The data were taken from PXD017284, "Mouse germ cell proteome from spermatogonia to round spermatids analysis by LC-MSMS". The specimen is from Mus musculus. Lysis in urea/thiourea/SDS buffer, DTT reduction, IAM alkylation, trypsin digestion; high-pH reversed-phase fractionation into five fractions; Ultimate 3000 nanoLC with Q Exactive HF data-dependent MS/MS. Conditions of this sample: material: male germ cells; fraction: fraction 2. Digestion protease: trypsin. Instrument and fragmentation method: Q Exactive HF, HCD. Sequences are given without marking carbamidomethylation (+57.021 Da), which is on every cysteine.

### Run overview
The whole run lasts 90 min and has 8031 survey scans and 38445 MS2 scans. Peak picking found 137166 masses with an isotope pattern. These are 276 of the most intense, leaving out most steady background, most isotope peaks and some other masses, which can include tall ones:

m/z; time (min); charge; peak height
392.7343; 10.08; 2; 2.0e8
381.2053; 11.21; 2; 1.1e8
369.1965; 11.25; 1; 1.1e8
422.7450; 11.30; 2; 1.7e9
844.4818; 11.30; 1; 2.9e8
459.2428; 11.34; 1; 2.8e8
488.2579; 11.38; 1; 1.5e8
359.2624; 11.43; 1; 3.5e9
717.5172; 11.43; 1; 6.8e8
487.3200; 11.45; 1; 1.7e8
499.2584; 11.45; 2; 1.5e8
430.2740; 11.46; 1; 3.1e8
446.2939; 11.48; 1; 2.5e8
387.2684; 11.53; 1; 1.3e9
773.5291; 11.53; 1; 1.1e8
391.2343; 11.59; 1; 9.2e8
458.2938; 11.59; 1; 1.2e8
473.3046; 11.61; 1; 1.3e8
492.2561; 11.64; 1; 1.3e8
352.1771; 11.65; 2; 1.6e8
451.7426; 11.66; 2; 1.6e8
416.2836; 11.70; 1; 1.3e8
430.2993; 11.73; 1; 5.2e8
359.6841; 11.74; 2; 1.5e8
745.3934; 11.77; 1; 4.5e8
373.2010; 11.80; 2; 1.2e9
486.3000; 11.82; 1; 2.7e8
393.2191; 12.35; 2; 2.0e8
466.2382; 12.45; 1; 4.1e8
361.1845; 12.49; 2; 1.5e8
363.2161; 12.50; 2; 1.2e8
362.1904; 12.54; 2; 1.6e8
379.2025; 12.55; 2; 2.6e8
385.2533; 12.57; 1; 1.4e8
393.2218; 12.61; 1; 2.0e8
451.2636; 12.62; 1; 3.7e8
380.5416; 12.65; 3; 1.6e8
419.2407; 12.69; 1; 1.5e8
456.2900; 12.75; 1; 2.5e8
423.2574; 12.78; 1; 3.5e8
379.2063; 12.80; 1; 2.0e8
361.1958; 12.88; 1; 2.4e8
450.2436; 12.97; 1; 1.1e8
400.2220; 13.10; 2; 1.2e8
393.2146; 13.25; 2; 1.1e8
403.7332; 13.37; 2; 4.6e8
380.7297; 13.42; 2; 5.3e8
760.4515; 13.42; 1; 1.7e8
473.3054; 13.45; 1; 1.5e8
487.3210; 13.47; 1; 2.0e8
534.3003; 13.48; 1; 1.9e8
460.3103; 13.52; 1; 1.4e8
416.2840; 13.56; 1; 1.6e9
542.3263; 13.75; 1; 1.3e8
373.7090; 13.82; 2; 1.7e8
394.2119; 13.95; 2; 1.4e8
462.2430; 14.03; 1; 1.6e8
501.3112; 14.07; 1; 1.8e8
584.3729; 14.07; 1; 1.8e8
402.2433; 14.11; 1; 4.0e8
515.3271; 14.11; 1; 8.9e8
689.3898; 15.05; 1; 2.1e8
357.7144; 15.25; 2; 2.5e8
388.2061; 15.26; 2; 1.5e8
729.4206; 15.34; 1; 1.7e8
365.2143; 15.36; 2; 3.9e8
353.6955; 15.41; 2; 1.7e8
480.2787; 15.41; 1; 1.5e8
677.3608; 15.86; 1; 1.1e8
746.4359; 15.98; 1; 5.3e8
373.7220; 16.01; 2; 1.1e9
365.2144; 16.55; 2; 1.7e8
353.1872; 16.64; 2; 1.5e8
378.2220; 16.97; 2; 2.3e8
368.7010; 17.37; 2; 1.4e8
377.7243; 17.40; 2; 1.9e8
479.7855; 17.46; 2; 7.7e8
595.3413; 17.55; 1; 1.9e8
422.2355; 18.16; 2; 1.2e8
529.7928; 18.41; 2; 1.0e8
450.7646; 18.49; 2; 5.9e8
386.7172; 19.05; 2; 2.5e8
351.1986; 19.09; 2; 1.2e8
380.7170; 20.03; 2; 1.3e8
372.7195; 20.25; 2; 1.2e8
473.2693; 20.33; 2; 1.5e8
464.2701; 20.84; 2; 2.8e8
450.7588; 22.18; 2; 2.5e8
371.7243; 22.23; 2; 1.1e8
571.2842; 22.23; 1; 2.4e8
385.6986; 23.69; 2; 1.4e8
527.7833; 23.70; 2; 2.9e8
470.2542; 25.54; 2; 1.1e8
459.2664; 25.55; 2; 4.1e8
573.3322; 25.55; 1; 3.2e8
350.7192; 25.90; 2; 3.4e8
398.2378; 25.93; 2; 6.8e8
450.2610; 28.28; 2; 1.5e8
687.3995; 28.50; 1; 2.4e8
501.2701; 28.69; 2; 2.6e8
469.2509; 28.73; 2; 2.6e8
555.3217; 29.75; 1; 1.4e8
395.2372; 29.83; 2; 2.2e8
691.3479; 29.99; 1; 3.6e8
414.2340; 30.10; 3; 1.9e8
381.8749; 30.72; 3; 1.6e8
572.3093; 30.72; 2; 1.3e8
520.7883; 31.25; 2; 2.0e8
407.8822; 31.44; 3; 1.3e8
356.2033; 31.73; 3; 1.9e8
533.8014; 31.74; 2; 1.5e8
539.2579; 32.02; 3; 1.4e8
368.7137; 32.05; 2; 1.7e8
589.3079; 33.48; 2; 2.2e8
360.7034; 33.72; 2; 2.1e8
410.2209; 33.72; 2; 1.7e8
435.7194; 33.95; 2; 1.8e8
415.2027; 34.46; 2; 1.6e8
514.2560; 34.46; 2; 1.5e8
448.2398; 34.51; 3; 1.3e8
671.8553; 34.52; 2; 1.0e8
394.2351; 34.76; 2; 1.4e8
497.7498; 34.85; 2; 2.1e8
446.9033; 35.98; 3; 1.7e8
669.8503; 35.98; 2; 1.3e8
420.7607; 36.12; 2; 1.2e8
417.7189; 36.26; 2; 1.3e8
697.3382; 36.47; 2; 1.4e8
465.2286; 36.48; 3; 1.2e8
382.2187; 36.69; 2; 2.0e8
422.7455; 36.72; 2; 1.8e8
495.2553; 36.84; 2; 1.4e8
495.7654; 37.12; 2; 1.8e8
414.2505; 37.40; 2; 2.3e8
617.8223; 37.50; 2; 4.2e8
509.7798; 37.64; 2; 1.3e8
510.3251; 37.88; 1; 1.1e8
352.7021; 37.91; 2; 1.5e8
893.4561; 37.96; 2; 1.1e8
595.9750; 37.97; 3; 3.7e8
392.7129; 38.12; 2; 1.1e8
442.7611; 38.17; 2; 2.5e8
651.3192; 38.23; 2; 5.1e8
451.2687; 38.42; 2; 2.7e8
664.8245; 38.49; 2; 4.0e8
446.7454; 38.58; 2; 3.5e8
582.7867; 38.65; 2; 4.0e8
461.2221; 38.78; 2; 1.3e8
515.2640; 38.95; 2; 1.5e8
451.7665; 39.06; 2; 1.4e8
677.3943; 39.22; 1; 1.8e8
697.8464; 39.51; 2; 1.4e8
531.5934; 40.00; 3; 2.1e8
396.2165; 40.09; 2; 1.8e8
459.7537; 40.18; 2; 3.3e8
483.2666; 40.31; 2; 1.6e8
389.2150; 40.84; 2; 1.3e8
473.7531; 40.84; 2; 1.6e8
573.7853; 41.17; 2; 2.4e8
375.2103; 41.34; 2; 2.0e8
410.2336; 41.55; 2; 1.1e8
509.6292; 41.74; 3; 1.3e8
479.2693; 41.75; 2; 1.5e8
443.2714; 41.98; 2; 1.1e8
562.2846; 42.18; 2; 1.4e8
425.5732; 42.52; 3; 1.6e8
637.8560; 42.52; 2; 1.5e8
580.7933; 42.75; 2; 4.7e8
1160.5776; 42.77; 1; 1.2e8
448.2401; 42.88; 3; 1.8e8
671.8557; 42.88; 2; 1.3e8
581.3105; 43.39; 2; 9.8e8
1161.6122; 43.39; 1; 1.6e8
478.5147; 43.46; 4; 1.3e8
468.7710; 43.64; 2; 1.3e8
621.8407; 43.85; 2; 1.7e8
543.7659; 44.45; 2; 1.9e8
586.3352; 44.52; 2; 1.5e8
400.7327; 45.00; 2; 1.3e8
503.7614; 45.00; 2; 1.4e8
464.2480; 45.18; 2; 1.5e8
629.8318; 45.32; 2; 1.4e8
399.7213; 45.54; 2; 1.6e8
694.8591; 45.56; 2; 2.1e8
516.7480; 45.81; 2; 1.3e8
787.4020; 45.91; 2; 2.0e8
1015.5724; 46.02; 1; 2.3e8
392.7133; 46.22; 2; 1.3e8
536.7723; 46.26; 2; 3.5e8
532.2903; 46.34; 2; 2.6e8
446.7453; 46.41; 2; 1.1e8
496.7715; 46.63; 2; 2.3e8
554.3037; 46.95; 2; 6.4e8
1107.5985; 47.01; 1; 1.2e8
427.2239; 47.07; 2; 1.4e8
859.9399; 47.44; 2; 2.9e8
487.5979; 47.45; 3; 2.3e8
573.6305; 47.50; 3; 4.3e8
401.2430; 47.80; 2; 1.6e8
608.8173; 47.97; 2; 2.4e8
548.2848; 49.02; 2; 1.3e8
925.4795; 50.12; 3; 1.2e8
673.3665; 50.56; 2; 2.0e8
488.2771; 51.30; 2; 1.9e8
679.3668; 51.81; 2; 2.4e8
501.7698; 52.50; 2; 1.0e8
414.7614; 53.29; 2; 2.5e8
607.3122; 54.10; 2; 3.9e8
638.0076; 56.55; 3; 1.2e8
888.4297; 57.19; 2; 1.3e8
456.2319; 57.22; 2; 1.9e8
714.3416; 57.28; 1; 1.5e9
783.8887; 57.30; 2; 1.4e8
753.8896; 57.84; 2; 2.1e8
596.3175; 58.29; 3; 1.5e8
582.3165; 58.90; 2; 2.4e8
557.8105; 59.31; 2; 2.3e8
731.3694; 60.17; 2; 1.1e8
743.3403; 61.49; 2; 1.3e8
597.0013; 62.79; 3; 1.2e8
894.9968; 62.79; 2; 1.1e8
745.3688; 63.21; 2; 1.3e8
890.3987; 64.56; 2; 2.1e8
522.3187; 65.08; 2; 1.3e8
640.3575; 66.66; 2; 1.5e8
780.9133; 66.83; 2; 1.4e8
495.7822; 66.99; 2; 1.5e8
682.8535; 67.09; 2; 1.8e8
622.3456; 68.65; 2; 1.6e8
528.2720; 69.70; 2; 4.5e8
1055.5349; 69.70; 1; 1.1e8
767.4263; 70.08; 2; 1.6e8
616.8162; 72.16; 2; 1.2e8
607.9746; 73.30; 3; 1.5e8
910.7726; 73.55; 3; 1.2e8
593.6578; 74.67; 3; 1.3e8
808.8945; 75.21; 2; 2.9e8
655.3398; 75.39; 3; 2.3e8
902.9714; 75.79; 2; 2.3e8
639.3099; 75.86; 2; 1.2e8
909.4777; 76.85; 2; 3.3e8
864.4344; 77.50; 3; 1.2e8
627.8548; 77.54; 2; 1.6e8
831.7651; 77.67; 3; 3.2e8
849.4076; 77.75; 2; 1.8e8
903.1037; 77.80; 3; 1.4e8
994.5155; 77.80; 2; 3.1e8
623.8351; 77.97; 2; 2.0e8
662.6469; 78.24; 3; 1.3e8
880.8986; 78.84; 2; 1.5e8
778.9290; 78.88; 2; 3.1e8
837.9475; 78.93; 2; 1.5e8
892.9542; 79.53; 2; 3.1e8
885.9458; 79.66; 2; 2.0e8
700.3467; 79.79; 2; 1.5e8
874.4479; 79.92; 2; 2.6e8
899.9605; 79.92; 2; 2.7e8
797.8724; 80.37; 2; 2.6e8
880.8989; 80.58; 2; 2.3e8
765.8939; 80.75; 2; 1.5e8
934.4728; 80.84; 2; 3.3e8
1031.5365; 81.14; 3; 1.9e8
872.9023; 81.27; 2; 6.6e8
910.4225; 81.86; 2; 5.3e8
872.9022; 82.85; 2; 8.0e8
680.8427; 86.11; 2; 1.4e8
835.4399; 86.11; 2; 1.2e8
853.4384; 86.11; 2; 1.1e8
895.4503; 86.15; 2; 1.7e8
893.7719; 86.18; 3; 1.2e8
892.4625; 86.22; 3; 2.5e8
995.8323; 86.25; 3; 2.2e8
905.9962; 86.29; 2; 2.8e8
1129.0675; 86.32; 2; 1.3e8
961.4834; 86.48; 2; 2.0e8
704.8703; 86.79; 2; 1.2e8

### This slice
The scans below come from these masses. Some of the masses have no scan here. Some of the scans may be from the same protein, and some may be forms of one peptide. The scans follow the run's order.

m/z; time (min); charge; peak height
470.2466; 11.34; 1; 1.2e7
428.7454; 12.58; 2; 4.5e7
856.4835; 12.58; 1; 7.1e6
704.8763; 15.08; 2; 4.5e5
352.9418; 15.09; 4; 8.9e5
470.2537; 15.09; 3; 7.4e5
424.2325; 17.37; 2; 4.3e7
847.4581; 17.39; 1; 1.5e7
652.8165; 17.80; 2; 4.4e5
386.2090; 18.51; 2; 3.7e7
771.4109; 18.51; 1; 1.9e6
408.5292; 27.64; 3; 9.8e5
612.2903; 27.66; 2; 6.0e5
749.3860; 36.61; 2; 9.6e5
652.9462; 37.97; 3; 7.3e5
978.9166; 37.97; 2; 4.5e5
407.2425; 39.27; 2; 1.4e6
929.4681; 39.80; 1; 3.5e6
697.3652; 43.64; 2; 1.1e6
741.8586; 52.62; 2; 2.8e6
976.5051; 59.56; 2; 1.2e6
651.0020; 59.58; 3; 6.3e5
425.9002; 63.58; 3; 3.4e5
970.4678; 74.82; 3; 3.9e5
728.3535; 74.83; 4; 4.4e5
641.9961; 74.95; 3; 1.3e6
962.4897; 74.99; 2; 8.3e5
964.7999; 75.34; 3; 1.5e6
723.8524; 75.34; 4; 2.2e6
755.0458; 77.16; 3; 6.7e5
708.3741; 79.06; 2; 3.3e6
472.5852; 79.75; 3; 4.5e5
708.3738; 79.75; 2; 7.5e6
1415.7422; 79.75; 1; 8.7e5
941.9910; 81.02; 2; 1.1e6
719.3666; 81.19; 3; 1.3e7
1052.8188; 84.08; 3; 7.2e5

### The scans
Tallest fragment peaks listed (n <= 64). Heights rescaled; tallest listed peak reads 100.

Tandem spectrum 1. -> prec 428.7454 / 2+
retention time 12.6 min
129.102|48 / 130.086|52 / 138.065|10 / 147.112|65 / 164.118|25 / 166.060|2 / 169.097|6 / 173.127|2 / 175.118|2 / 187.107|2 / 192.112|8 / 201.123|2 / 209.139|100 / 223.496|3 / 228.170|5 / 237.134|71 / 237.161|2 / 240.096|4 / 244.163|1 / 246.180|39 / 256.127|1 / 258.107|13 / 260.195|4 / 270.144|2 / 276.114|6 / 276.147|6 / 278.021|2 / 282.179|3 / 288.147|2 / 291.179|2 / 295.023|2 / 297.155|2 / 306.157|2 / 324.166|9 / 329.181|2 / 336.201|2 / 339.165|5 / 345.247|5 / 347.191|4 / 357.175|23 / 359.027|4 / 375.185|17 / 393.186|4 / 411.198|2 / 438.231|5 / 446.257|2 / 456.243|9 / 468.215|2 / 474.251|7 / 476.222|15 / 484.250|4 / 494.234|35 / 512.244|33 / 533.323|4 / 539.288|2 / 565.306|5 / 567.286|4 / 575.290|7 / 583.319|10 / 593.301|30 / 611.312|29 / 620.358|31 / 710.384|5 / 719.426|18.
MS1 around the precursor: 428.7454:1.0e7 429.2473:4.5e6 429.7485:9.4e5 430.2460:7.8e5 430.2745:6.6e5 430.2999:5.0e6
Peak annotations: 147.112: y1+ +K; 246.180: y2+ +V; 345.247: y3+ +V; 533.323: y5+ +ST; 620.358: y6+ +S; 719.426: y7+ +V; 237.134: b2+ +HV; 324.166: b3+ +S; 411.198: b4+ +S; 512.244: b5+ +T; 611.312: b6+ +V; 306.157: b6++; 710.384: b7+ +V; 129.102: y1-H2O+; 130.086: y1-NH3+; 228.170: y2-H2O+; 393.186: b4-H2O+; 494.234: b5-H2O+; 593.301: b6-H2O+; 297.155: b6-H2O++; 209.139: a2+; 484.250: a5+; 583.319: a6+; 169.097: int(VS-H2O); 173.127: int(TV-CO); 187.107: int(VS); 201.123: int(TV); 375.185: int(VSST)
Matches:
1. HVSSTVVK, probability 99%
Protein: Heat shock 70 kDa protein 14 (Hspa14, Q99M31)

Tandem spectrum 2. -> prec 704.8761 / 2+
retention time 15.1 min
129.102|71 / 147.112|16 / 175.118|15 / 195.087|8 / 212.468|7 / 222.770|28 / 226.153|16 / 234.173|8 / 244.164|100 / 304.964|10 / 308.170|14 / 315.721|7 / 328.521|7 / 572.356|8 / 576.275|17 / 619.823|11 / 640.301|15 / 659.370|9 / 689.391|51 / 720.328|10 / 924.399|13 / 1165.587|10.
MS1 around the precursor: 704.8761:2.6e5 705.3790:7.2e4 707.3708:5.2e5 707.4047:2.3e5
Peak annotations: 147.112: y1+ +K; 244.164: y2+ +P; 619.823: y11++; 308.170: b3+ +LGH; 1165.587: b11+; 129.102: y1-H2O+; 226.153: y2-H2O+
Matches:
1. LGHGDNTTQLKPK, probability 90%
Protein: E3 ubiquitin-protein ligase HERC2 (Herc2, Q4U2R1)

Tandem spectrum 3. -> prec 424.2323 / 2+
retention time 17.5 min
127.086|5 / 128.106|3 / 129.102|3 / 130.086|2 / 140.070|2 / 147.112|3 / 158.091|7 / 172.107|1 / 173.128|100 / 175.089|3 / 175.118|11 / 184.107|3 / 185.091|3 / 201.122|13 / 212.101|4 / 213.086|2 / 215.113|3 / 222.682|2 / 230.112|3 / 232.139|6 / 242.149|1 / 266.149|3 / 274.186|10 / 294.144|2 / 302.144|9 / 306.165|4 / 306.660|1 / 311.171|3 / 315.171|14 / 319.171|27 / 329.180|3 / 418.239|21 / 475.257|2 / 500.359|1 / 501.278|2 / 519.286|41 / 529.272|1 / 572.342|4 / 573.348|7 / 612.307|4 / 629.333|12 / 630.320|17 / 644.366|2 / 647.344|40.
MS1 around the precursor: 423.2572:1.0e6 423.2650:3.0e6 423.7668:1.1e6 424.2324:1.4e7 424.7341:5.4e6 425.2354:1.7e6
Peak annotations: 175.118: y1+ +R; 232.139: y2+ +G; 319.171: y3+ +S; 418.239: y4+ +V; 519.286: y5+ +T; 647.344: y6+ +Q; 201.122: b2+ +SL; 329.180: b3+ +Q; 158.091: y1-NH3+; 215.113: y2-NH3+; 302.144: y3-NH3+; 501.278: y5-H2O+; 629.333: y6-H2O+; 630.320: y6-NH3+; 315.171: y6-H2O++; 311.171: b3-H2O+; 173.128: a2+; 212.101: int(QT-H2O); 230.112: int(QT); 242.149: int(LQ)
Matches:
1. SLQTVSGR, probability 99%
Protein: Apoptosis inhibitor 5 (Api5, O35841)

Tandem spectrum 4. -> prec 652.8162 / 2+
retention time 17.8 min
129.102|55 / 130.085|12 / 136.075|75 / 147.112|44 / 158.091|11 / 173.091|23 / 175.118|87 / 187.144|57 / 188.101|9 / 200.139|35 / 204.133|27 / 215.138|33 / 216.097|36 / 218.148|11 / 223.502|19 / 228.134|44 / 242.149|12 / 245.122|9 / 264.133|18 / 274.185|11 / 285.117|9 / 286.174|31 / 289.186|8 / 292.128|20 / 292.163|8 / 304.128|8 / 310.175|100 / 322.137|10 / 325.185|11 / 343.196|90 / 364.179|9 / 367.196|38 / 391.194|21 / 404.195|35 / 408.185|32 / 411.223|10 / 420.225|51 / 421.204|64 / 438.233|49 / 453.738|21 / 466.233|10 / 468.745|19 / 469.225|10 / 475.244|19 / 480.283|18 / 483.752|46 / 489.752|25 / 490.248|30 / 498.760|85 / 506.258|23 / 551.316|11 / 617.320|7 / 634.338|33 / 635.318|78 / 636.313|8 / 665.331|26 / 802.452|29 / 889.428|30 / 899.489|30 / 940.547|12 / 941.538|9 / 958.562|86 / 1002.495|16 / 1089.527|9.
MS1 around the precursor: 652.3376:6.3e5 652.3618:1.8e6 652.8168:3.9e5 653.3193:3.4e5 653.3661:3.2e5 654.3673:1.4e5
Peak annotations: 175.118: y1+ +R; 466.233: y3+ +QY; 665.331: y5+ +AQ; 889.428: y7+ +SH; 1002.495: y8+ +L; 1089.527: y9+ +S; 216.097: b2+ +NT; 158.091: y1-NH3+; 285.117: b3-H2O+; 188.101: a2+; 136.075: immonium Y
Matches:
1. NTSLSHAQQYR, probability 99%
Protein: Battenin (Cln3, Q61124)

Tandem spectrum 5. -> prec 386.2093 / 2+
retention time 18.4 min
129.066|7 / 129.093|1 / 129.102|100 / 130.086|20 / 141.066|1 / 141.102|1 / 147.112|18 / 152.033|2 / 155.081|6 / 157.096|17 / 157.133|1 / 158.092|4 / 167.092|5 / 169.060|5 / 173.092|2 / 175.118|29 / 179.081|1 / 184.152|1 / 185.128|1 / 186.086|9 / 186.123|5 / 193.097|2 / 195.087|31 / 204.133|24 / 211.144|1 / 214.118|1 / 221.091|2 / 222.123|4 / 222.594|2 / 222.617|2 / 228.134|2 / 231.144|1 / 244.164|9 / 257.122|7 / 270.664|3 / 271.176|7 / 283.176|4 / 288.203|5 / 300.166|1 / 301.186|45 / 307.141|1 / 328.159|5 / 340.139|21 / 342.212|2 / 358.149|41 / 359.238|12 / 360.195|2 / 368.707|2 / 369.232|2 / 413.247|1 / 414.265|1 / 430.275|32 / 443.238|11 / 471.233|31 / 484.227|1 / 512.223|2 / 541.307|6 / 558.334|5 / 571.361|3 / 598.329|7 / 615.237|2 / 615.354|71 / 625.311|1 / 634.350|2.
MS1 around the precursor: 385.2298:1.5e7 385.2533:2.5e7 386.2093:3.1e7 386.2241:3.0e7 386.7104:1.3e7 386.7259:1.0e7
Peak annotations: 147.112: y1+ +K; 204.133: y2+ +G; 301.186: y3+ +P; 414.265: y4+ +I; 634.350: y6+ +GY; 195.087: b2+ +HG; 358.149: b3+ +Y; 471.233: b4+ +I; 625.311: b6+ +PG; 129.102: y1-H2O+; 130.086: y1-NH3+; 186.123: y2-H2O+; 283.176: y3-H2O+; 340.139: b3-H2O+; 167.092: a2+; 443.238: a4+
Matches:
1. HGYIPGK, probability 99%
Protein: Coronin-1C (Coro1c, Q9WUM4)

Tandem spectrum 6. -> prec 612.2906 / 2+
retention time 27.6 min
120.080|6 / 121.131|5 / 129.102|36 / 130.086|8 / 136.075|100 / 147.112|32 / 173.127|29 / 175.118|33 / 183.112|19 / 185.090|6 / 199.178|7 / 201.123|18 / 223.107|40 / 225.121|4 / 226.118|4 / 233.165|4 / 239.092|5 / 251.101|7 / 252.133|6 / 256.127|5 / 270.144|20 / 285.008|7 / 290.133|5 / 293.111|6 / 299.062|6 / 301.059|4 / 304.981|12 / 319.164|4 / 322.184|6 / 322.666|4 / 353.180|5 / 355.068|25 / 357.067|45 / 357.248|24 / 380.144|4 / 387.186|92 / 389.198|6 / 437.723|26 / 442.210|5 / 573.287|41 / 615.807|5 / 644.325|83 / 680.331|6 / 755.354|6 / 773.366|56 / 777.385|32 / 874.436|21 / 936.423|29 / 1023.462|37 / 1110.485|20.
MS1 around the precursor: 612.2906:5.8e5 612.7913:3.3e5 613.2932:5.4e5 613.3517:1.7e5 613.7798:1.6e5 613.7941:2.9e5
Peak annotations: 175.118: y1+ +R; 322.184: y2+ +F; 573.287: y5+ +GGH; 644.325: y6+ +A; 322.666: y6++; 773.366: y7+ +E; 387.186: y7++; 936.423: y8+ +Y; 1023.462: y9+ +S; 1110.485: y10+ +S; 201.123: b2+ +LS; 755.354: y7-H2O+; 183.112: b2-H2O+; 270.144: b3-H2O+; 173.127: a2+; 223.107: int(SY-CO); 251.101: int(SY); 293.111: int(YE); 380.144: int(SYE); 120.080: immonium F; 136.075: immonium Y
Matches:
1. LSSYEAGGHFR, probability 99%
Protein: Ubiquitin carboxyl-terminal hydrolase 42 (Usp42, B2RQC2)

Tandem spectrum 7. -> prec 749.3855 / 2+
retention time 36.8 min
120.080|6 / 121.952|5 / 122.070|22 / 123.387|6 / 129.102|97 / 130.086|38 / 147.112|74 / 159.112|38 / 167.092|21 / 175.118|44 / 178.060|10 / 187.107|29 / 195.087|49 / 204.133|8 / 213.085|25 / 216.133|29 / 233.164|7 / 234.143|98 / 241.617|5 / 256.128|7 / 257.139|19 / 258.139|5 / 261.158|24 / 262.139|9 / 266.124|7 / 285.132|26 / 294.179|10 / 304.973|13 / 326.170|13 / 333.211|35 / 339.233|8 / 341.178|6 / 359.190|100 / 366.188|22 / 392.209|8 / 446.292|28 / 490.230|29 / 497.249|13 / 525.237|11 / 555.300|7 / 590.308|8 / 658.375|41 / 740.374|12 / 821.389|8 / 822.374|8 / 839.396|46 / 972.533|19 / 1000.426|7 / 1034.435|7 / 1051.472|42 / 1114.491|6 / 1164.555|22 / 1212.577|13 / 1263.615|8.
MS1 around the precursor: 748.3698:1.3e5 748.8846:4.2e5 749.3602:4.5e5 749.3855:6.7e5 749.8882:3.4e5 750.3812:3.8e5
Peak annotations: 147.112: y1+ +K; 234.143: y2+ +S; 333.211: y3+ +V; 446.292: y4+ +I; 658.375: y6+ +PD; 972.533: y9+ +SNL; 555.300: y10++ +H; 187.107: b2+ +SV; 525.237: b5+ +SNH; 839.396: b8+ +SNL; 1051.472: b10+ +PD; 1164.555: b11+ +I; 1263.615: b12+ +V; 129.102: y1-H2O+; 130.086: y1-NH3+; 216.133: y2-H2O+; 256.128: b3-H2O+; 821.389: b8-H2O+; 822.374: b8-NH3+; 1034.435: b10-NH3+; 159.112: a2+; 740.374: parent-NH3++; 213.085: int(PD); 326.170: int(LPD)
Matches:
1. SVSNHSNLPDIVSK as its M+1 isotope, probability 99%
Protein: N-alpha-acetyltransferase 16, NatA auxiliary subunit (Naa16, Q9DBB4)

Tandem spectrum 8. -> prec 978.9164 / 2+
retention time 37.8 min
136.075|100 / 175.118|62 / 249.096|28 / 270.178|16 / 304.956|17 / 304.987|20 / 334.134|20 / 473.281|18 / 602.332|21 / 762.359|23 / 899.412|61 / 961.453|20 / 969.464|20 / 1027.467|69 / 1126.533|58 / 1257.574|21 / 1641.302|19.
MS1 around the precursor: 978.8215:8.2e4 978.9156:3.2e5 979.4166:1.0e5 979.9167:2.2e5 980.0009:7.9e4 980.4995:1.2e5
Peak annotations: 175.118: y1+ +R; 473.281: y4+ +ALN; 762.359: y6+ +CE; 899.412: y7+ +H; 1027.467: y8+ +Q; 1126.533: y9+ +V; 1257.574: y10+ +M; 334.134: b3-H2O+; 136.075: immonium Y
Matches:
1. STYCSTMVQHCEALNR, probability 99%
Protein: GPN-loop GTPase 3 (Gpn3, Q9D3W4)

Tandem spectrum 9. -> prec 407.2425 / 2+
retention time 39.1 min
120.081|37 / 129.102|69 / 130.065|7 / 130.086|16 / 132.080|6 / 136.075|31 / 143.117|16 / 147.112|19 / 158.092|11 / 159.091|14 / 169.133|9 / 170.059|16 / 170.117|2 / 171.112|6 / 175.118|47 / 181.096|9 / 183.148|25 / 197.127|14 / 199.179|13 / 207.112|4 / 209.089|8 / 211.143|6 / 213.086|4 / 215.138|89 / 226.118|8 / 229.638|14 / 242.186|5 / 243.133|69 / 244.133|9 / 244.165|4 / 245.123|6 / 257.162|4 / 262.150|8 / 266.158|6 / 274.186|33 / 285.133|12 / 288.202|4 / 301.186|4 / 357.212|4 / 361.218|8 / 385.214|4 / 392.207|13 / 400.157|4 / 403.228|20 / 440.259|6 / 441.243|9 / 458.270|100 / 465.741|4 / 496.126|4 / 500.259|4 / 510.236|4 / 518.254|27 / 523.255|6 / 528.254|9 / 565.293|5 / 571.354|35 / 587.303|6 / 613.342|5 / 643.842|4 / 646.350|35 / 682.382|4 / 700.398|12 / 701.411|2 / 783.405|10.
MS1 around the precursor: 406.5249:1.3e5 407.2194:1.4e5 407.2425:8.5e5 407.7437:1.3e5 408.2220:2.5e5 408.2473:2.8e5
Peak annotations: 175.118: y1+ +R; 262.150: y2+ +S; 361.218: y3+ +V; 458.270: y4+ +P; 229.638: y4++; 571.354: y5+ +I; 700.398: y6+ +E; 243.133: b2+ +LE; 158.092: y1-NH3+; 245.123: y2-NH3+; 440.259: y4-H2O+; 441.243: y4-NH3+; 682.382: y6-H2O+; 215.138: a2+; 169.133: int(PV-CO); 183.148: int(IP-CO); 197.127: int(PV); 211.143: int(IP)
Matches:
1. LEIPVSR, probability 99%
Protein: Tight junction-associated protein 1 (Tjap1, Q9DCD5)

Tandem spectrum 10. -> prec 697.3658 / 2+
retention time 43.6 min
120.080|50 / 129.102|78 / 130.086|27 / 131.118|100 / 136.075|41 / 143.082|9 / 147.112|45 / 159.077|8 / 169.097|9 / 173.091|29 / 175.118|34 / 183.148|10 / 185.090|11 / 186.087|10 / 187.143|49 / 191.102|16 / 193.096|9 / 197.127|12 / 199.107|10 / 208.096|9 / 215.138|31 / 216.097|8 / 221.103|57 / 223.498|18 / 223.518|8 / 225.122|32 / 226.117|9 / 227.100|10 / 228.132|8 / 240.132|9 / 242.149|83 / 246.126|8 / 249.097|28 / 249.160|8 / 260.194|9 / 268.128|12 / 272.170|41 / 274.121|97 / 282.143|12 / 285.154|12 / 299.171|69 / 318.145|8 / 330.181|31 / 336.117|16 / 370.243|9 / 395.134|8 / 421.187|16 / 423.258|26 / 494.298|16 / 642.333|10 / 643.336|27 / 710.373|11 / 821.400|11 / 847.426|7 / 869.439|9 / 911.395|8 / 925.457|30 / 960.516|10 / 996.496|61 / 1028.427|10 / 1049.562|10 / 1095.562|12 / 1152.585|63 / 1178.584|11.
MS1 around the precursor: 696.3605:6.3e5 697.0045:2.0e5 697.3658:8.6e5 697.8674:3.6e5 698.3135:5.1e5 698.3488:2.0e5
Peak annotations: 147.112: y1+ +K; 260.194: y2+ +L; 423.258: y3+ +Y; 494.298: y4+ +A; 710.373: y6+ +SE; 925.457: y8+ +SQ; 996.496: y9+ +A; 1095.562: y10+ +V; 1152.585: y11+ +G; 242.149: b2+ +LQ; 299.171: b3+ +G; 129.102: y1-H2O+; 130.086: y1-NH3+; 821.400: y7-NH3+; 225.122: b2-NH3+; 282.143: b3-NH3+; 228.132: int(GVA); 285.154: int(QGV); 136.075: immonium Y
Matches:
1. LQGVASQSEAYLK, probability 99%
Protein: E3 ubiquitin-protein ligase TTC3 (Ttc3, O88196)

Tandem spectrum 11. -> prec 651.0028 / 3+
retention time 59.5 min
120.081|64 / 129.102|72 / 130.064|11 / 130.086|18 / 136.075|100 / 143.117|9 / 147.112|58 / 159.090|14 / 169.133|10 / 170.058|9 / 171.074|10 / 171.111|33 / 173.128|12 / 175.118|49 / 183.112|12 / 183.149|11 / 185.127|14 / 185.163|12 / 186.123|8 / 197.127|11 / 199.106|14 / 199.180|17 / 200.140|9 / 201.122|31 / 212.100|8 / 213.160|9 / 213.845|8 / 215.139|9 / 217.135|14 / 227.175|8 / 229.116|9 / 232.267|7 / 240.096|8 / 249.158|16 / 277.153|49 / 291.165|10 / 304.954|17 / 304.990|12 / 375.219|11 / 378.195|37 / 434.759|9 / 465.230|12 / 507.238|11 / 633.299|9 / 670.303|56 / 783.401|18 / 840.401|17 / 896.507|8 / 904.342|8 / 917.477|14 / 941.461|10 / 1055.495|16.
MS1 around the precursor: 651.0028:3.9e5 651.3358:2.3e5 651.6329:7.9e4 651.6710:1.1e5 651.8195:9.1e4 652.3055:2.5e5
Peak annotations: 147.112: y1+ +K; 291.165: y3+ +SG; 378.195: y4+ +S; 507.238: y5+ +E; 670.303: y6+ +Y; 783.401: y7+ +I; 840.401: y8+ +G; 941.461: y9+ +T; 1055.495: y10+ +N; 199.106: b2+ +TP; 896.507: b8+; 129.102: y1-H2O+; 130.086: y1-NH3+; 186.123: y2-H2O+; 171.111: a2+; 136.075: immonium Y
Matches:
1. TPLDKDLINTGIYESSGK, probability 99%
Protein: E3 ubiquitin-protein ligase HERC2 (Herc2, Q4U2R1)

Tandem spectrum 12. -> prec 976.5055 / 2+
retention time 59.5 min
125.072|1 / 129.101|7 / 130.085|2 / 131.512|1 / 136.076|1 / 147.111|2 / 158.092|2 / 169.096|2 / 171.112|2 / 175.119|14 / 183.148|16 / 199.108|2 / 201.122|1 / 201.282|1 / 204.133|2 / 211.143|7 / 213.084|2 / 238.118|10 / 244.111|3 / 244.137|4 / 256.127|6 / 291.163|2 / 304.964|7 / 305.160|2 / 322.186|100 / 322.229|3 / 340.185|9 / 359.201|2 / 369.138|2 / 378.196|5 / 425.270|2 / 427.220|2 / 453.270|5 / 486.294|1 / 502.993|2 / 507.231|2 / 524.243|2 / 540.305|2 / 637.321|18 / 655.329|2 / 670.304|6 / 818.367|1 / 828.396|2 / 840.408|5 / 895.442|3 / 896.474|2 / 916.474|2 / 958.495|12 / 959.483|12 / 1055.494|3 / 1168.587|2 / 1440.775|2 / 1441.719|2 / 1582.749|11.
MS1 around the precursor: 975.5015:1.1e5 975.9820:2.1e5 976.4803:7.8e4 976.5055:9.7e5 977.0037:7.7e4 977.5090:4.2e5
Peak annotations: 147.111: y1+ +K; 204.133: y2+ +G; 291.163: y3+ +S; 378.196: y4+ +S; 507.231: y5+ +E; 670.304: y6+ +Y; 840.408: y8+ +GI; 1055.494: y10+ +NT; 1168.587: y11+ +I; 199.108: b2+ +TP; 427.220: b4+ +LD; 129.101: y1-H2O+; 130.085: y1-NH3+; 916.474: y17-H2O++; 171.112: a2+; 136.076: immonium Y
Matches:
1. TPLDKDLINTGIYESSGK as its M+1 isotope, probability 90%
Protein: E3 ubiquitin-protein ligase HERC2 (Herc2, Q4U2R1)

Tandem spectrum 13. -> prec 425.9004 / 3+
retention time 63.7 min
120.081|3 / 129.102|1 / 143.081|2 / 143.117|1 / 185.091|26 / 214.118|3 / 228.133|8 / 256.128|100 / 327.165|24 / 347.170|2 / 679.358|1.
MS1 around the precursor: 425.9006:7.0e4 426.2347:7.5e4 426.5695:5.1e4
Peak annotations: 347.170: b3+ +FAQ; 129.102: y1-H2O+; 120.081: immonium F
Matches:
1. FAQVVLQDLDK, probability 60%
Protein: Heat shock 70 kDa protein 14 (Hspa14, Q99M31), if the peptide is right

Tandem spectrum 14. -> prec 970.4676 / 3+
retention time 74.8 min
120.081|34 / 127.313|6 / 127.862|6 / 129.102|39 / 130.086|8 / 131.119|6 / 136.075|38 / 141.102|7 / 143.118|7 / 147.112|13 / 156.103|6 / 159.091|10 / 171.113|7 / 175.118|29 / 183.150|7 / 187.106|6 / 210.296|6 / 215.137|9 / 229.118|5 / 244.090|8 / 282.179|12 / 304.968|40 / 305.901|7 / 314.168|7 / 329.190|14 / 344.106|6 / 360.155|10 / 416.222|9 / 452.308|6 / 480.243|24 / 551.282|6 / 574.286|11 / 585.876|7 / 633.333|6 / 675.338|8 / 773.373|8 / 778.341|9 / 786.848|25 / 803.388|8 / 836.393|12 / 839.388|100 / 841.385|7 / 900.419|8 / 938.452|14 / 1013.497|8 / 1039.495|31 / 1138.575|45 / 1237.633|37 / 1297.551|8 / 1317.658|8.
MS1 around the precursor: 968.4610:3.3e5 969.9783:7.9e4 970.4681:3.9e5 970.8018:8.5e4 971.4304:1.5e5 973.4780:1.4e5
Peak annotations: 147.112: y1+ +K; 480.243: y4+ +FGE; 839.388: y7+ +PFD; 938.452: y8+ +V; 1039.495: y9+ +T; 1138.575: y10+ +V; 1237.633: y11+ +V; 900.419: b8+; 1013.497: b9+ +L; 786.848: b15++; 836.393: b16++ +V; 129.102: y1-H2O+; 130.086: y1-NH3+; 778.341: b15-NH3++; 143.118: int(LG-CO); 171.113: int(LG); 187.106: int(SV); 314.168: int(DVV); 360.155: int(PFD); 120.081: immonium F
Matches:
1. M[Oxidation]KETAHSVLGSDANDVVVTVPFDFGEK as its M+1 isotope, probability 90%
Protein: Heat shock 70 kDa protein 14 (Hspa14, Q99M31)

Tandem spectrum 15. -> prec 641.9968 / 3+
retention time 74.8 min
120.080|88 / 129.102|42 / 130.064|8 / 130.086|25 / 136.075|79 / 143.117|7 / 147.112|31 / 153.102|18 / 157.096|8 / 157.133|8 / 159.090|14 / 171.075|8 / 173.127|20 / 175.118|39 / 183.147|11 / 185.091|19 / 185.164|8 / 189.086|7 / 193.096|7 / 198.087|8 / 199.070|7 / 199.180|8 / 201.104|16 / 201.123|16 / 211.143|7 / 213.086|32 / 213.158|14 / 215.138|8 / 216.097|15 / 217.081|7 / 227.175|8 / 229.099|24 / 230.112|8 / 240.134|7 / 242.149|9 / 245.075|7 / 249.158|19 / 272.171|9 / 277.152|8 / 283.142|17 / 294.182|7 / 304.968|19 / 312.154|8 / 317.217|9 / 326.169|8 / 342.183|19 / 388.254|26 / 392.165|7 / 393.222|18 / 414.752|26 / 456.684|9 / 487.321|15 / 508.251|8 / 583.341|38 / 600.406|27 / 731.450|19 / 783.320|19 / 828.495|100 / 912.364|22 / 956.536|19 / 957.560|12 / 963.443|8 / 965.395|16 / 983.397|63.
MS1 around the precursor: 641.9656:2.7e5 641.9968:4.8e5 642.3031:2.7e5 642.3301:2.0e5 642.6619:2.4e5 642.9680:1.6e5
Peak annotations: 147.112: y1+ +K; 317.217: y3+ +GL; 388.254: y4+ +A; 487.321: y5+ +V; 600.406: y6+ +L; 731.450: y7+ +M; 828.495: y8+ +P; 414.752: y8++; 783.320: b8+; 392.165: b8++; 912.364: b9+ +E; 456.684: b9++; 983.397: b10+ +A; 129.102: y1-H2O+; 130.086: y1-NH3+; 153.102: b2-H2O+; 965.395: b10-H2O+; 143.117: a2+; 242.149: int(AGL); 342.183: int(IPM)
Matches:
1. LGHGSSEDEAIPMLVAGLK, probability 99%
Protein: E3 ubiquitin-protein ligase HERC2 (Herc2, Q4U2R1)

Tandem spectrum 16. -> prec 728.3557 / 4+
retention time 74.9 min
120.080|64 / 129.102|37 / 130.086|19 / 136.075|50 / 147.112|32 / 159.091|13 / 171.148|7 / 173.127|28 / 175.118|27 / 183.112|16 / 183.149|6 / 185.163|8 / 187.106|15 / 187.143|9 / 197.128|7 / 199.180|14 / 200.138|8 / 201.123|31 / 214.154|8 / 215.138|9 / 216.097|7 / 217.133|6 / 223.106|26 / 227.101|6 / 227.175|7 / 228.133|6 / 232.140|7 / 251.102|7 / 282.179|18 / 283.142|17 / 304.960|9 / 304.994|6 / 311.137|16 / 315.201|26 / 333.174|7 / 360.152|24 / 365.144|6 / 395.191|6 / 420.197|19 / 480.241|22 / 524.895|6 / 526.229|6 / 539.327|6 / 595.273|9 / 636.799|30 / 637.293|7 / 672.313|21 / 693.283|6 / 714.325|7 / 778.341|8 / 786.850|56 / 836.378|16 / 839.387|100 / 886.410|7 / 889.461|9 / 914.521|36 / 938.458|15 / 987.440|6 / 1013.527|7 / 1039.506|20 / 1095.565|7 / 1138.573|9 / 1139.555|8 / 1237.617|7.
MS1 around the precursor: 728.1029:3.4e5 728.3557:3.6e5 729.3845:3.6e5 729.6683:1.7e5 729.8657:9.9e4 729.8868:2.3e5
Peak annotations: 147.112: y1+ +K; 333.174: y3+ +GE; 480.241: y4+ +F; 595.273: y5+ +D; 839.387: y7+ +PF; 420.197: y7++; 938.458: y8+ +V; 1039.506: y9+ +T; 1138.573: y10+ +V; 714.325: b6+; 1013.527: b9+ +SVL; 636.799: b12++ +GSD; 672.313: b13++ +A; 786.850: b15++ +ND; 524.895: b15+++; 836.378: b16++ +V; 129.102: y1-H2O+; 130.086: y1-NH3+; 1139.555: b11-H2O+; 778.341: b15-NH3++; 173.127: int(VT-CO); 183.112: int(VT-H2O); 187.106: int(SV); 197.128: int(VP); 201.123: int(VT); 360.152: int(PFD); 693.283: int(PFDFGE); 120.080: immonium F
Matches:
1. M[Oxidation]KETAHSVLGSDANDVVVTVPFDFGEK as its M+2 isotope, probability 98%
Protein: Heat shock 70 kDa protein 14 (Hspa14, Q99M31)

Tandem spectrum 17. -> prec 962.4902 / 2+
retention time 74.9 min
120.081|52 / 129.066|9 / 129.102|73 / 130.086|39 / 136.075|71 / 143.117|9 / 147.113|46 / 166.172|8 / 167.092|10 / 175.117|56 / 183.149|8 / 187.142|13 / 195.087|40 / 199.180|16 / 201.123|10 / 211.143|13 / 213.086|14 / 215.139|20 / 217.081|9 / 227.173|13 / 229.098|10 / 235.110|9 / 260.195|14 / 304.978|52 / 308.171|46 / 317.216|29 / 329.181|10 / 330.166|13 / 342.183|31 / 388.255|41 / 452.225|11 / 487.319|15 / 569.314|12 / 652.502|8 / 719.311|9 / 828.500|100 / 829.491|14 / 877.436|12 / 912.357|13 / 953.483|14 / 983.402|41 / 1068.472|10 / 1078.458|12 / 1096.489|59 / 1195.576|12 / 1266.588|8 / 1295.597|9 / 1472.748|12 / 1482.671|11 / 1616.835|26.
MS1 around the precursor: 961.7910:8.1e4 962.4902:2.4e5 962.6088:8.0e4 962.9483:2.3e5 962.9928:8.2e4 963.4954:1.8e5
Same neutral mass as scan 15, at another charge and at about the same time. Shared peaks include scan 15's b9+, b10+, y1+, y3+, y4+, y5+ and y8+.
Peak annotations: 147.113: y1+ +K; 260.195: y2+ +L; 317.216: y3+ +G; 388.255: y4+ +A; 487.319: y5+ +V; 828.500: y8+ +PML; 1472.748: y14+; 1616.835: y16+ +GS; 877.436: y17++ +H; 308.171: b3+ +LGH; 452.225: b5+ +GS; 912.357: b9+; 983.402: b10+ +A; 1096.489: b11+ +I; 129.102: y1-H2O+; 130.086: y1-NH3+; 143.117: a2+; 953.483: parent-H2O++; 129.066: int(AG); 167.092: int(GH-CO); 183.149: int(IP-CO); 195.087: int(GH); 211.143: int(IP); 217.081: int(SE); 229.098: int(PM); 342.183: int(IPM)
Matches:
1. LGHGSSEDEAIPMLVAGLK, probability 99%
Protein: E3 ubiquitin-protein ligase HERC2 (Herc2, Q4U2R1)

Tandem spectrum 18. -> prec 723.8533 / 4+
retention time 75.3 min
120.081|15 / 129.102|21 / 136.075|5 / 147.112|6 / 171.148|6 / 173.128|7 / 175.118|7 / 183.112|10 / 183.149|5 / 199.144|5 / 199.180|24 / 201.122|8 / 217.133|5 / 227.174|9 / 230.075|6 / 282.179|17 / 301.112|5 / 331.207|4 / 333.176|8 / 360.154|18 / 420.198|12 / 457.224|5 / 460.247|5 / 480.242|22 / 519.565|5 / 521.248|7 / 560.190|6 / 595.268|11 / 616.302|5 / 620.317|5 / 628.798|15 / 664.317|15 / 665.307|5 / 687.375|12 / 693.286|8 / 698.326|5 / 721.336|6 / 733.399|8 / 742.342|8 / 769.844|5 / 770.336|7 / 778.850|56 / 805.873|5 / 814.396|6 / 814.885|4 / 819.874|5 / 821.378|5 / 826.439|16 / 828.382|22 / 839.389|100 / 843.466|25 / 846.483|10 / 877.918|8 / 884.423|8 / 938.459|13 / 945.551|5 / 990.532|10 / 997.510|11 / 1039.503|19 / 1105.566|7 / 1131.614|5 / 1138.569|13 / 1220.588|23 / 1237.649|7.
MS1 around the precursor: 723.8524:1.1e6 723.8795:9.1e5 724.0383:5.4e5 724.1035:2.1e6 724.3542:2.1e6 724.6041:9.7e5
Peak annotations: 147.112: y1+ +K; 333.176: y3+ +GE; 480.242: y4+ +F; 595.268: y5+ +D; 742.342: y6+ +F; 839.389: y7+ +P; 420.198: y7++; 938.459: y8+ +V; 1039.503: y9+ +T; 1138.569: y10+ +V; 1237.649: y11+ +V; 698.326: b6+; 884.423: b8+ +SV; 997.510: b9+ +L; 628.798: b12++ +GSD; 664.317: b13++ +A; 721.336: b14++ +N; 778.850: b15++ +D; 519.565: b15+++; 828.382: b16++ +V; 877.918: b17++ +V; 129.102: y1-H2O+; 821.378: y7-H2O+; 769.844: b15-H2O++; 770.336: b15-NH3++; 819.874: b16-NH3++; 171.148: int(VV-CO); 173.128: int(VT-CO); 183.112: int(VT-H2O); 199.144: int(VV); 201.122: int(VT); 230.075: int(ND); 301.112: int(DAN); 360.154: int(PFD); 693.286: int(PFDFGE); 120.081: immonium F
Matches:
1. MKETAHSVLGSDANDVVVTVPFDFGEK, probability 99%
Protein: Heat shock 70 kDa protein 14 (Hspa14, Q99M31)

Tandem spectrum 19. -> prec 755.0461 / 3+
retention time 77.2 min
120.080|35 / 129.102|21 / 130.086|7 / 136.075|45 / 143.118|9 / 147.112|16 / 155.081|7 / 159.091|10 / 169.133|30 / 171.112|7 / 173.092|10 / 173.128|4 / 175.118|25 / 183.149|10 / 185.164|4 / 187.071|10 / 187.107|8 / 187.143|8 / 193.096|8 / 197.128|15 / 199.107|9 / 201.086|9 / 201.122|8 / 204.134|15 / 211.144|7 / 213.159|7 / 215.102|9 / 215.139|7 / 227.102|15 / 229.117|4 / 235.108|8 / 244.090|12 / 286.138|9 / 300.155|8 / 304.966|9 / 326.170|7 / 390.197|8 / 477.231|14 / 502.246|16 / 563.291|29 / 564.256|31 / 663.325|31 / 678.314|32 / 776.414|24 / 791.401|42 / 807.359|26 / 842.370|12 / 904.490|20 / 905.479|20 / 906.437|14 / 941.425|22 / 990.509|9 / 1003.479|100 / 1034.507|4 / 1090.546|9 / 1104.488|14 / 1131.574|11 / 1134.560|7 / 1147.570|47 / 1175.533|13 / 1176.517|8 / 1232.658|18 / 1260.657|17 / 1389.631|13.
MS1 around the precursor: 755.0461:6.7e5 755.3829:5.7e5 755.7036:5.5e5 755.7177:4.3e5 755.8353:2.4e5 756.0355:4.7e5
Peak annotations: 175.118: y1+ +R; 563.291: y5+; 807.359: y7+ +ED; 906.437: y8+ +V; 1003.479: y9+ +P; 502.246: y9++; 678.314: b6+; 791.401: b7+ +L; 904.490: b8+ +L; 1090.546: b10+ +AD; 1147.570: b11+ +G; 1260.657: b12+ +L; 1232.658: a12+; 244.090: int(ADG); 286.138: int(DGL); 300.155: int(LAD); 326.170: int(PVE); 120.080: immonium F
Matches:
1. RTEGSFLLADGLPVEDSGPFR, probability 99%
Protein: Ubiquitin carboxyl-terminal hydrolase 42 (Usp42, B2RQC2)
Probable co-eluting peptide: AEFEVHEVYAVDVLVSSGEGK, charge 3, m/z 755.37; its peaks: 147.112: y1+; 201.086: b2+; 204.134: y2+; 390.197: y4+; 477.231: y5+; 564.256: y6+; 663.325: y7+; 776.414: y8+; 842.370: b7+; 990.509: y10+; 1104.488: b9+; 1175.533: b10+; 1389.631: b12+

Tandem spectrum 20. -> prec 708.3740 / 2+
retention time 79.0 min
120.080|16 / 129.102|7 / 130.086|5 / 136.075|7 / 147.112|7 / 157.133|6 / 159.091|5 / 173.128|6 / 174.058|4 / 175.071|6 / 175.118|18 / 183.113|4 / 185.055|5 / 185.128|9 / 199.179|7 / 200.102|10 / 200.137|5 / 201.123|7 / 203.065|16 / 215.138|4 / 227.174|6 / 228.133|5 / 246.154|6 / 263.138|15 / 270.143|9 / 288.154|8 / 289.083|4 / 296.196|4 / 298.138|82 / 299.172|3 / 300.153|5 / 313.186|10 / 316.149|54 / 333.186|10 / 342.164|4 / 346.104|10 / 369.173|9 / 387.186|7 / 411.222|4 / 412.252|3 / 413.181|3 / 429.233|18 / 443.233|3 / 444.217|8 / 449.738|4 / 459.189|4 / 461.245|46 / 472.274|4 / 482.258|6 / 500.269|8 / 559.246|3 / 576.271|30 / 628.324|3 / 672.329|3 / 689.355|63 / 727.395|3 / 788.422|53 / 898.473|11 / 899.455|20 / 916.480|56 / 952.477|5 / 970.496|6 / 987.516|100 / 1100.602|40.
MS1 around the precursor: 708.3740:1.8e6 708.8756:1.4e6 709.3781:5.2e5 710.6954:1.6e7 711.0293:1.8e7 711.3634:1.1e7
Peak annotations: 147.112: y1+ +K; 333.186: y2+ +W; 576.271: y4+ +EN; 689.355: y5+ +L; 788.422: y6+ +V; 313.186: b4+; 628.324: b7+ +EVS; 727.395: b8+ +V; 129.102: y1-H2O+; 130.086: y1-NH3+; 559.246: y4-NH3+; 672.329: y5-NH3+; 429.233: y7-H2O++; 298.138: int(EVS-H2O); 300.153: int(AEV); 316.149: int(EVS); 387.186: int(AEVS); 159.091: immonium W
Matches:
1. AVAAEVSVLENWK, probability 98%
Protein: E3 ubiquitin-protein ligase TTC3 (Ttc3, O88196)

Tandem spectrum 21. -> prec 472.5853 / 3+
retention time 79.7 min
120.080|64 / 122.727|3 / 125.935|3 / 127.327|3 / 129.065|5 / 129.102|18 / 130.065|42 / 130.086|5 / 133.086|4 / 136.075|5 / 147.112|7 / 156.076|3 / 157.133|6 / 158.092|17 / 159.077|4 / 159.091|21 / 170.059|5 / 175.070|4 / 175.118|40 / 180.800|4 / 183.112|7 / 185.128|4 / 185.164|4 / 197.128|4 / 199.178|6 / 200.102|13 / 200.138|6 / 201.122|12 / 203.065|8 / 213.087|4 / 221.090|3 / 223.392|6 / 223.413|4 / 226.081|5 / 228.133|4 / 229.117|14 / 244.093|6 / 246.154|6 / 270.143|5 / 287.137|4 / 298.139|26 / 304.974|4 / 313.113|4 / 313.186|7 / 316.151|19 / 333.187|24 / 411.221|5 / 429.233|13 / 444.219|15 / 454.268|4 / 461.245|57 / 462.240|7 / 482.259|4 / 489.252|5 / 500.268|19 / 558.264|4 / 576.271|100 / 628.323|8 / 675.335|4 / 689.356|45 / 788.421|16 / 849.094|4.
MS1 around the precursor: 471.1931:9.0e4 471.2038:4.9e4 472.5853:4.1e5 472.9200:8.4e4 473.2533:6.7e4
Same neutral mass as scan 20, at another charge. Recurring here: that scan's b4+, b7+, y1+, y2+, y4+, y5+ and y6+.
Peak annotations: 147.112: y1+ +K; 333.187: y2+ +W; 576.271: y4+ +EN; 689.356: y5+ +L; 788.421: y6+ +V; 313.186: b4+; 628.323: b7+ +EVS; 129.102: y1-H2O+; 130.086: y1-NH3+; 558.264: y4-H2O+; 429.233: y7-H2O++; 159.091: immonium W
Matches:
1. AVAAEVSVLENWK, probability 98%
Protein: E3 ubiquitin-protein ligase TTC3 (Ttc3, O88196)

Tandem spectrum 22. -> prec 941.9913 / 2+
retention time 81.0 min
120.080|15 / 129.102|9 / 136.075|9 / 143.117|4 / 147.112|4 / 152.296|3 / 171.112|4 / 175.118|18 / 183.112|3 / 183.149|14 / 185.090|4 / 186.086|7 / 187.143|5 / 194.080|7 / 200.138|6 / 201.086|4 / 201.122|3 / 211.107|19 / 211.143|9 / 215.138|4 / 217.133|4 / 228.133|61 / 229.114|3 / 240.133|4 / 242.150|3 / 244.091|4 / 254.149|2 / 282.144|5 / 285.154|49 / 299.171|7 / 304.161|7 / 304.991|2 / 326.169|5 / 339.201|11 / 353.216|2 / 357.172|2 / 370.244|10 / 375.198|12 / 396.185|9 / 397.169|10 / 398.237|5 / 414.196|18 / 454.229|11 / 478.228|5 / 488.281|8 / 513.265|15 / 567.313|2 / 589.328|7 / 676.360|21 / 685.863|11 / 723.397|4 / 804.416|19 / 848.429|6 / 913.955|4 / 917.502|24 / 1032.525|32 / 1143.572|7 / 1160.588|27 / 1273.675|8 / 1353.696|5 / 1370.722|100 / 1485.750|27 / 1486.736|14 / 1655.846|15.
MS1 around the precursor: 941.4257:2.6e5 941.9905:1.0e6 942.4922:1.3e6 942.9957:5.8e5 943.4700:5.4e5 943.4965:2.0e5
Peak annotations: 175.118: y1+ +R; 304.161: y2+ +E; 375.198: y3+ +A; 488.281: y4+ +L; 589.328: y5+ +T; 676.360: y6+ +S; 804.416: y7+ +Q; 917.502: y8+ +L; 1032.525: y9+ +D; 1160.588: y10+ +Q; 1273.675: y11+ +L; 1370.722: y12+ +P; 685.863: y12++; 1485.750: y13+ +D; 1655.846: y15+ +GL; 228.133: b2+ +VQ; 285.154: b3+ +G; 398.237: b4+ +L; 513.265: b5+ +D; 723.397: b7+ +PL; 1143.572: y10-NH3+; 1353.696: y12-NH3+; 211.107: b2-NH3+; 200.138: a2+; 370.244: a4+; 143.117: int(GL-CO); 171.112: int(GL); 183.149: int(PL-CO); 186.086: int(QG); 187.143: int(TL-CO); 201.086: int(AE); 211.143: int(PL); 215.138: int(TL); 242.150: int(LQ); 244.091: int(QD); 299.171: int(QGL); 326.169: int(LDP); 339.201: int(PLQ); 357.172: int(LQD); 414.196: int(QGLD); 454.229: int(DPLQ); 567.313: int(PLQDL)
Matches:
1. VQGLDPLQDLQSTLAER, probability 99%
Protein: Ankyrin repeat and BTB/POZ domain-containing protein 2 (Abtb2, Q7TQI7)

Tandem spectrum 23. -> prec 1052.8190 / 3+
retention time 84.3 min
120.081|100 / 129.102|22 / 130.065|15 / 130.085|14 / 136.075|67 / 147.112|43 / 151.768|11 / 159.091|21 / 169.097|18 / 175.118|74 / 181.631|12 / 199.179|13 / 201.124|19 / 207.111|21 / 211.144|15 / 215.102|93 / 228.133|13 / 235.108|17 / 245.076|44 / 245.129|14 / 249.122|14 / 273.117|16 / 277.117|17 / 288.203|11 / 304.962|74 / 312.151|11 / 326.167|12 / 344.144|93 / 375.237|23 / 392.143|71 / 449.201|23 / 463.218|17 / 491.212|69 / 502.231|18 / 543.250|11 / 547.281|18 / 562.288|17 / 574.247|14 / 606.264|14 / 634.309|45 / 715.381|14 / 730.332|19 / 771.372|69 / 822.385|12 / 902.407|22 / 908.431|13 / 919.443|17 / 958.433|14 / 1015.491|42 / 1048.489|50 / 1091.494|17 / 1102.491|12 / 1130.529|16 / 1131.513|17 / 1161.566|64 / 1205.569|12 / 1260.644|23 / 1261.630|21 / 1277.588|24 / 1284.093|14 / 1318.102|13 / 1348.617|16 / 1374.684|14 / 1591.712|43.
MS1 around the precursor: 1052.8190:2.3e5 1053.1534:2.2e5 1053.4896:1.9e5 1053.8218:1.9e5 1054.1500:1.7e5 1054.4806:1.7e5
Peak annotations: 175.118: y1+ +R; 288.203: y2+ +I; 375.237: y3+ +S; 547.281: y5+ +GD; 634.309: y6+ +S; 771.372: y7+ +H; 902.407: y8+ +M; 1015.491: y9+ +L; 1130.529: y10+ +D; 1277.588: y11+ +F; 1348.617: y12+ +A; 1591.712: y14+ +N[Deamidated]Q; 1091.494: y19++; 1284.093: y23++; 215.102: b2+ +VD; 344.144: b3+ +E; 491.212: b4+ +F; 730.332: b7-H2O+; 463.218: a4+; 201.124: int(VT); 207.111: int(SF-CO); 228.133: int(NL); 235.108: int(SF); 245.076: int(DE); 245.129: int(LM); 249.122: int(EF-CO); 273.117: int(TGN); 277.117: int(EF); 392.143: int(DEF); 120.081: immonium F
Matches:
1. VDEFVTGNLSFDQIN[Deamidated]QAFDLMHSGDSIR, probability 90%
2. VDEFVTGNLSFDQINQ[Deamidated]AFDLMHSGDSIR, probability 5%
Protein: Alcohol dehydrogenase class-3 (Adh5, P28474)

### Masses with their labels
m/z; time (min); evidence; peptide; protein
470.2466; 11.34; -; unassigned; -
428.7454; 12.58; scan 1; HVSSTVVK; Hspa14
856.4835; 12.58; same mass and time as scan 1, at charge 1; HVSSTVVK; Hspa14
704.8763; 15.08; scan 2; LGHGDNTTQLKPK; Herc2
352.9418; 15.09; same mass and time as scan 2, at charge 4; LGHGDNTTQLKPK; Herc2
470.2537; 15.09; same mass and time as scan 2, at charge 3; LGHGDNTTQLKPK; Herc2
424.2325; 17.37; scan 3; SLQTVSGR; Api5
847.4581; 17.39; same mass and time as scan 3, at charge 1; SLQTVSGR; Api5
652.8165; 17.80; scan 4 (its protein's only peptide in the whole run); NTSLSHAQQYR; Cln3 (rests on one peptide)
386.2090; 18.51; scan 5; HGYIPGK; Coro1c
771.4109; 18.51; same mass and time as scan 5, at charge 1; HGYIPGK; Coro1c
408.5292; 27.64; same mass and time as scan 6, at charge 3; LSSYEAGGHFR; Usp42
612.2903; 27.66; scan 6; LSSYEAGGHFR; Usp42
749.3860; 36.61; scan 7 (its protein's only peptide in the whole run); SVSNHSNLPDIVSK as its M+1 isotope; Naa16 (rests on one peptide)
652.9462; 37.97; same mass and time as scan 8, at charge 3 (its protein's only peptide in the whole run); STYCSTMVQHCEALNR; Gpn3 (rests on one peptide)
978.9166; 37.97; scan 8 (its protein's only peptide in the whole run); STYCSTMVQHCEALNR; Gpn3 (rests on one peptide)
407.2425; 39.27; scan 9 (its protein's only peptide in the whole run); LEIPVSR; Tjap1 (rests on one peptide)
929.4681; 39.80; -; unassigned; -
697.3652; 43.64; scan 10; LQGVASQSEAYLK; Ttc3
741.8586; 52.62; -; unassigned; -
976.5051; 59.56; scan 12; TPLDKDLINTGIYESSGK as its M+1 isotope; Herc2
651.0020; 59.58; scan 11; TPLDKDLINTGIYESSGK; Herc2
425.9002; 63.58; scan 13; FAQVVLQDLDK (uncertain); Hspa14, if the peptide is right
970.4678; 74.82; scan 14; M[Oxidation]KETAHSVLGSDANDVVVTVPFDFGEK as its M+1 isotope; Hspa14
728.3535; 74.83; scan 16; M[Oxidation]KETAHSVLGSDANDVVVTVPFDFGEK as its M+2 isotope; Hspa14
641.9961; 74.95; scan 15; LGHGSSEDEAIPMLVAGLK; Herc2
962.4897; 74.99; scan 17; LGHGSSEDEAIPMLVAGLK; Herc2
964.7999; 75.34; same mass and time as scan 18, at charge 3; MKETAHSVLGSDANDVVVTVPFDFGEK; Hspa14
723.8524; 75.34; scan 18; MKETAHSVLGSDANDVVVTVPFDFGEK; Hspa14
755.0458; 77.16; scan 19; RTEGSFLLADGLPVEDSGPFR; Usp42
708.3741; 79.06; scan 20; AVAAEVSVLENWK; Ttc3
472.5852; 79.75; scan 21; AVAAEVSVLENWK; Ttc3
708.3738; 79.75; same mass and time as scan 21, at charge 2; AVAAEVSVLENWK; Ttc3
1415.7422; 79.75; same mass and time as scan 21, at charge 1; AVAAEVSVLENWK; Ttc3
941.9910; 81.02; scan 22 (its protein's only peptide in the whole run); VQGLDPLQDLQSTLAER; Abtb2 (rests on one peptide)
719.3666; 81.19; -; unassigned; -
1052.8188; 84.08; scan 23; VDEFVTGNLSFDQIN[Deamidated]QAFDLMHSGDSIR (site uncertain); Adh5

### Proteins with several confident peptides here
- Scans 1, 14, 16 and 18: 2 peptides of Heat shock 70 kDa protein 14 (Hspa14, Q99M31). These scans cover residues 59-66 and 124-150 of its 509 residues. Scan 13 may belong here too.
- Scans 2, 11, 12, 15 and 17: 3 peptides of E3 ubiquitin-protein ligase HERC2 (Herc2, Q4U2R1). These scans cover residues 584-602, 987-1004 and 3132-3144 of its 4836 residues.
- Scans 6 and 19: 2 peptides of Ubiquitin carboxyl-terminal hydrolase 42 (Usp42, B2RQC2). These scans cover residues 1269-1300 of its 1324 residues.
- Scans 10, 20 and 21: 2 peptides of E3 ubiquitin-protein ligase TTC3 (Ttc3, O88196). These scans cover residues 1621-1633 and 1640-1652 of its 1979 residues.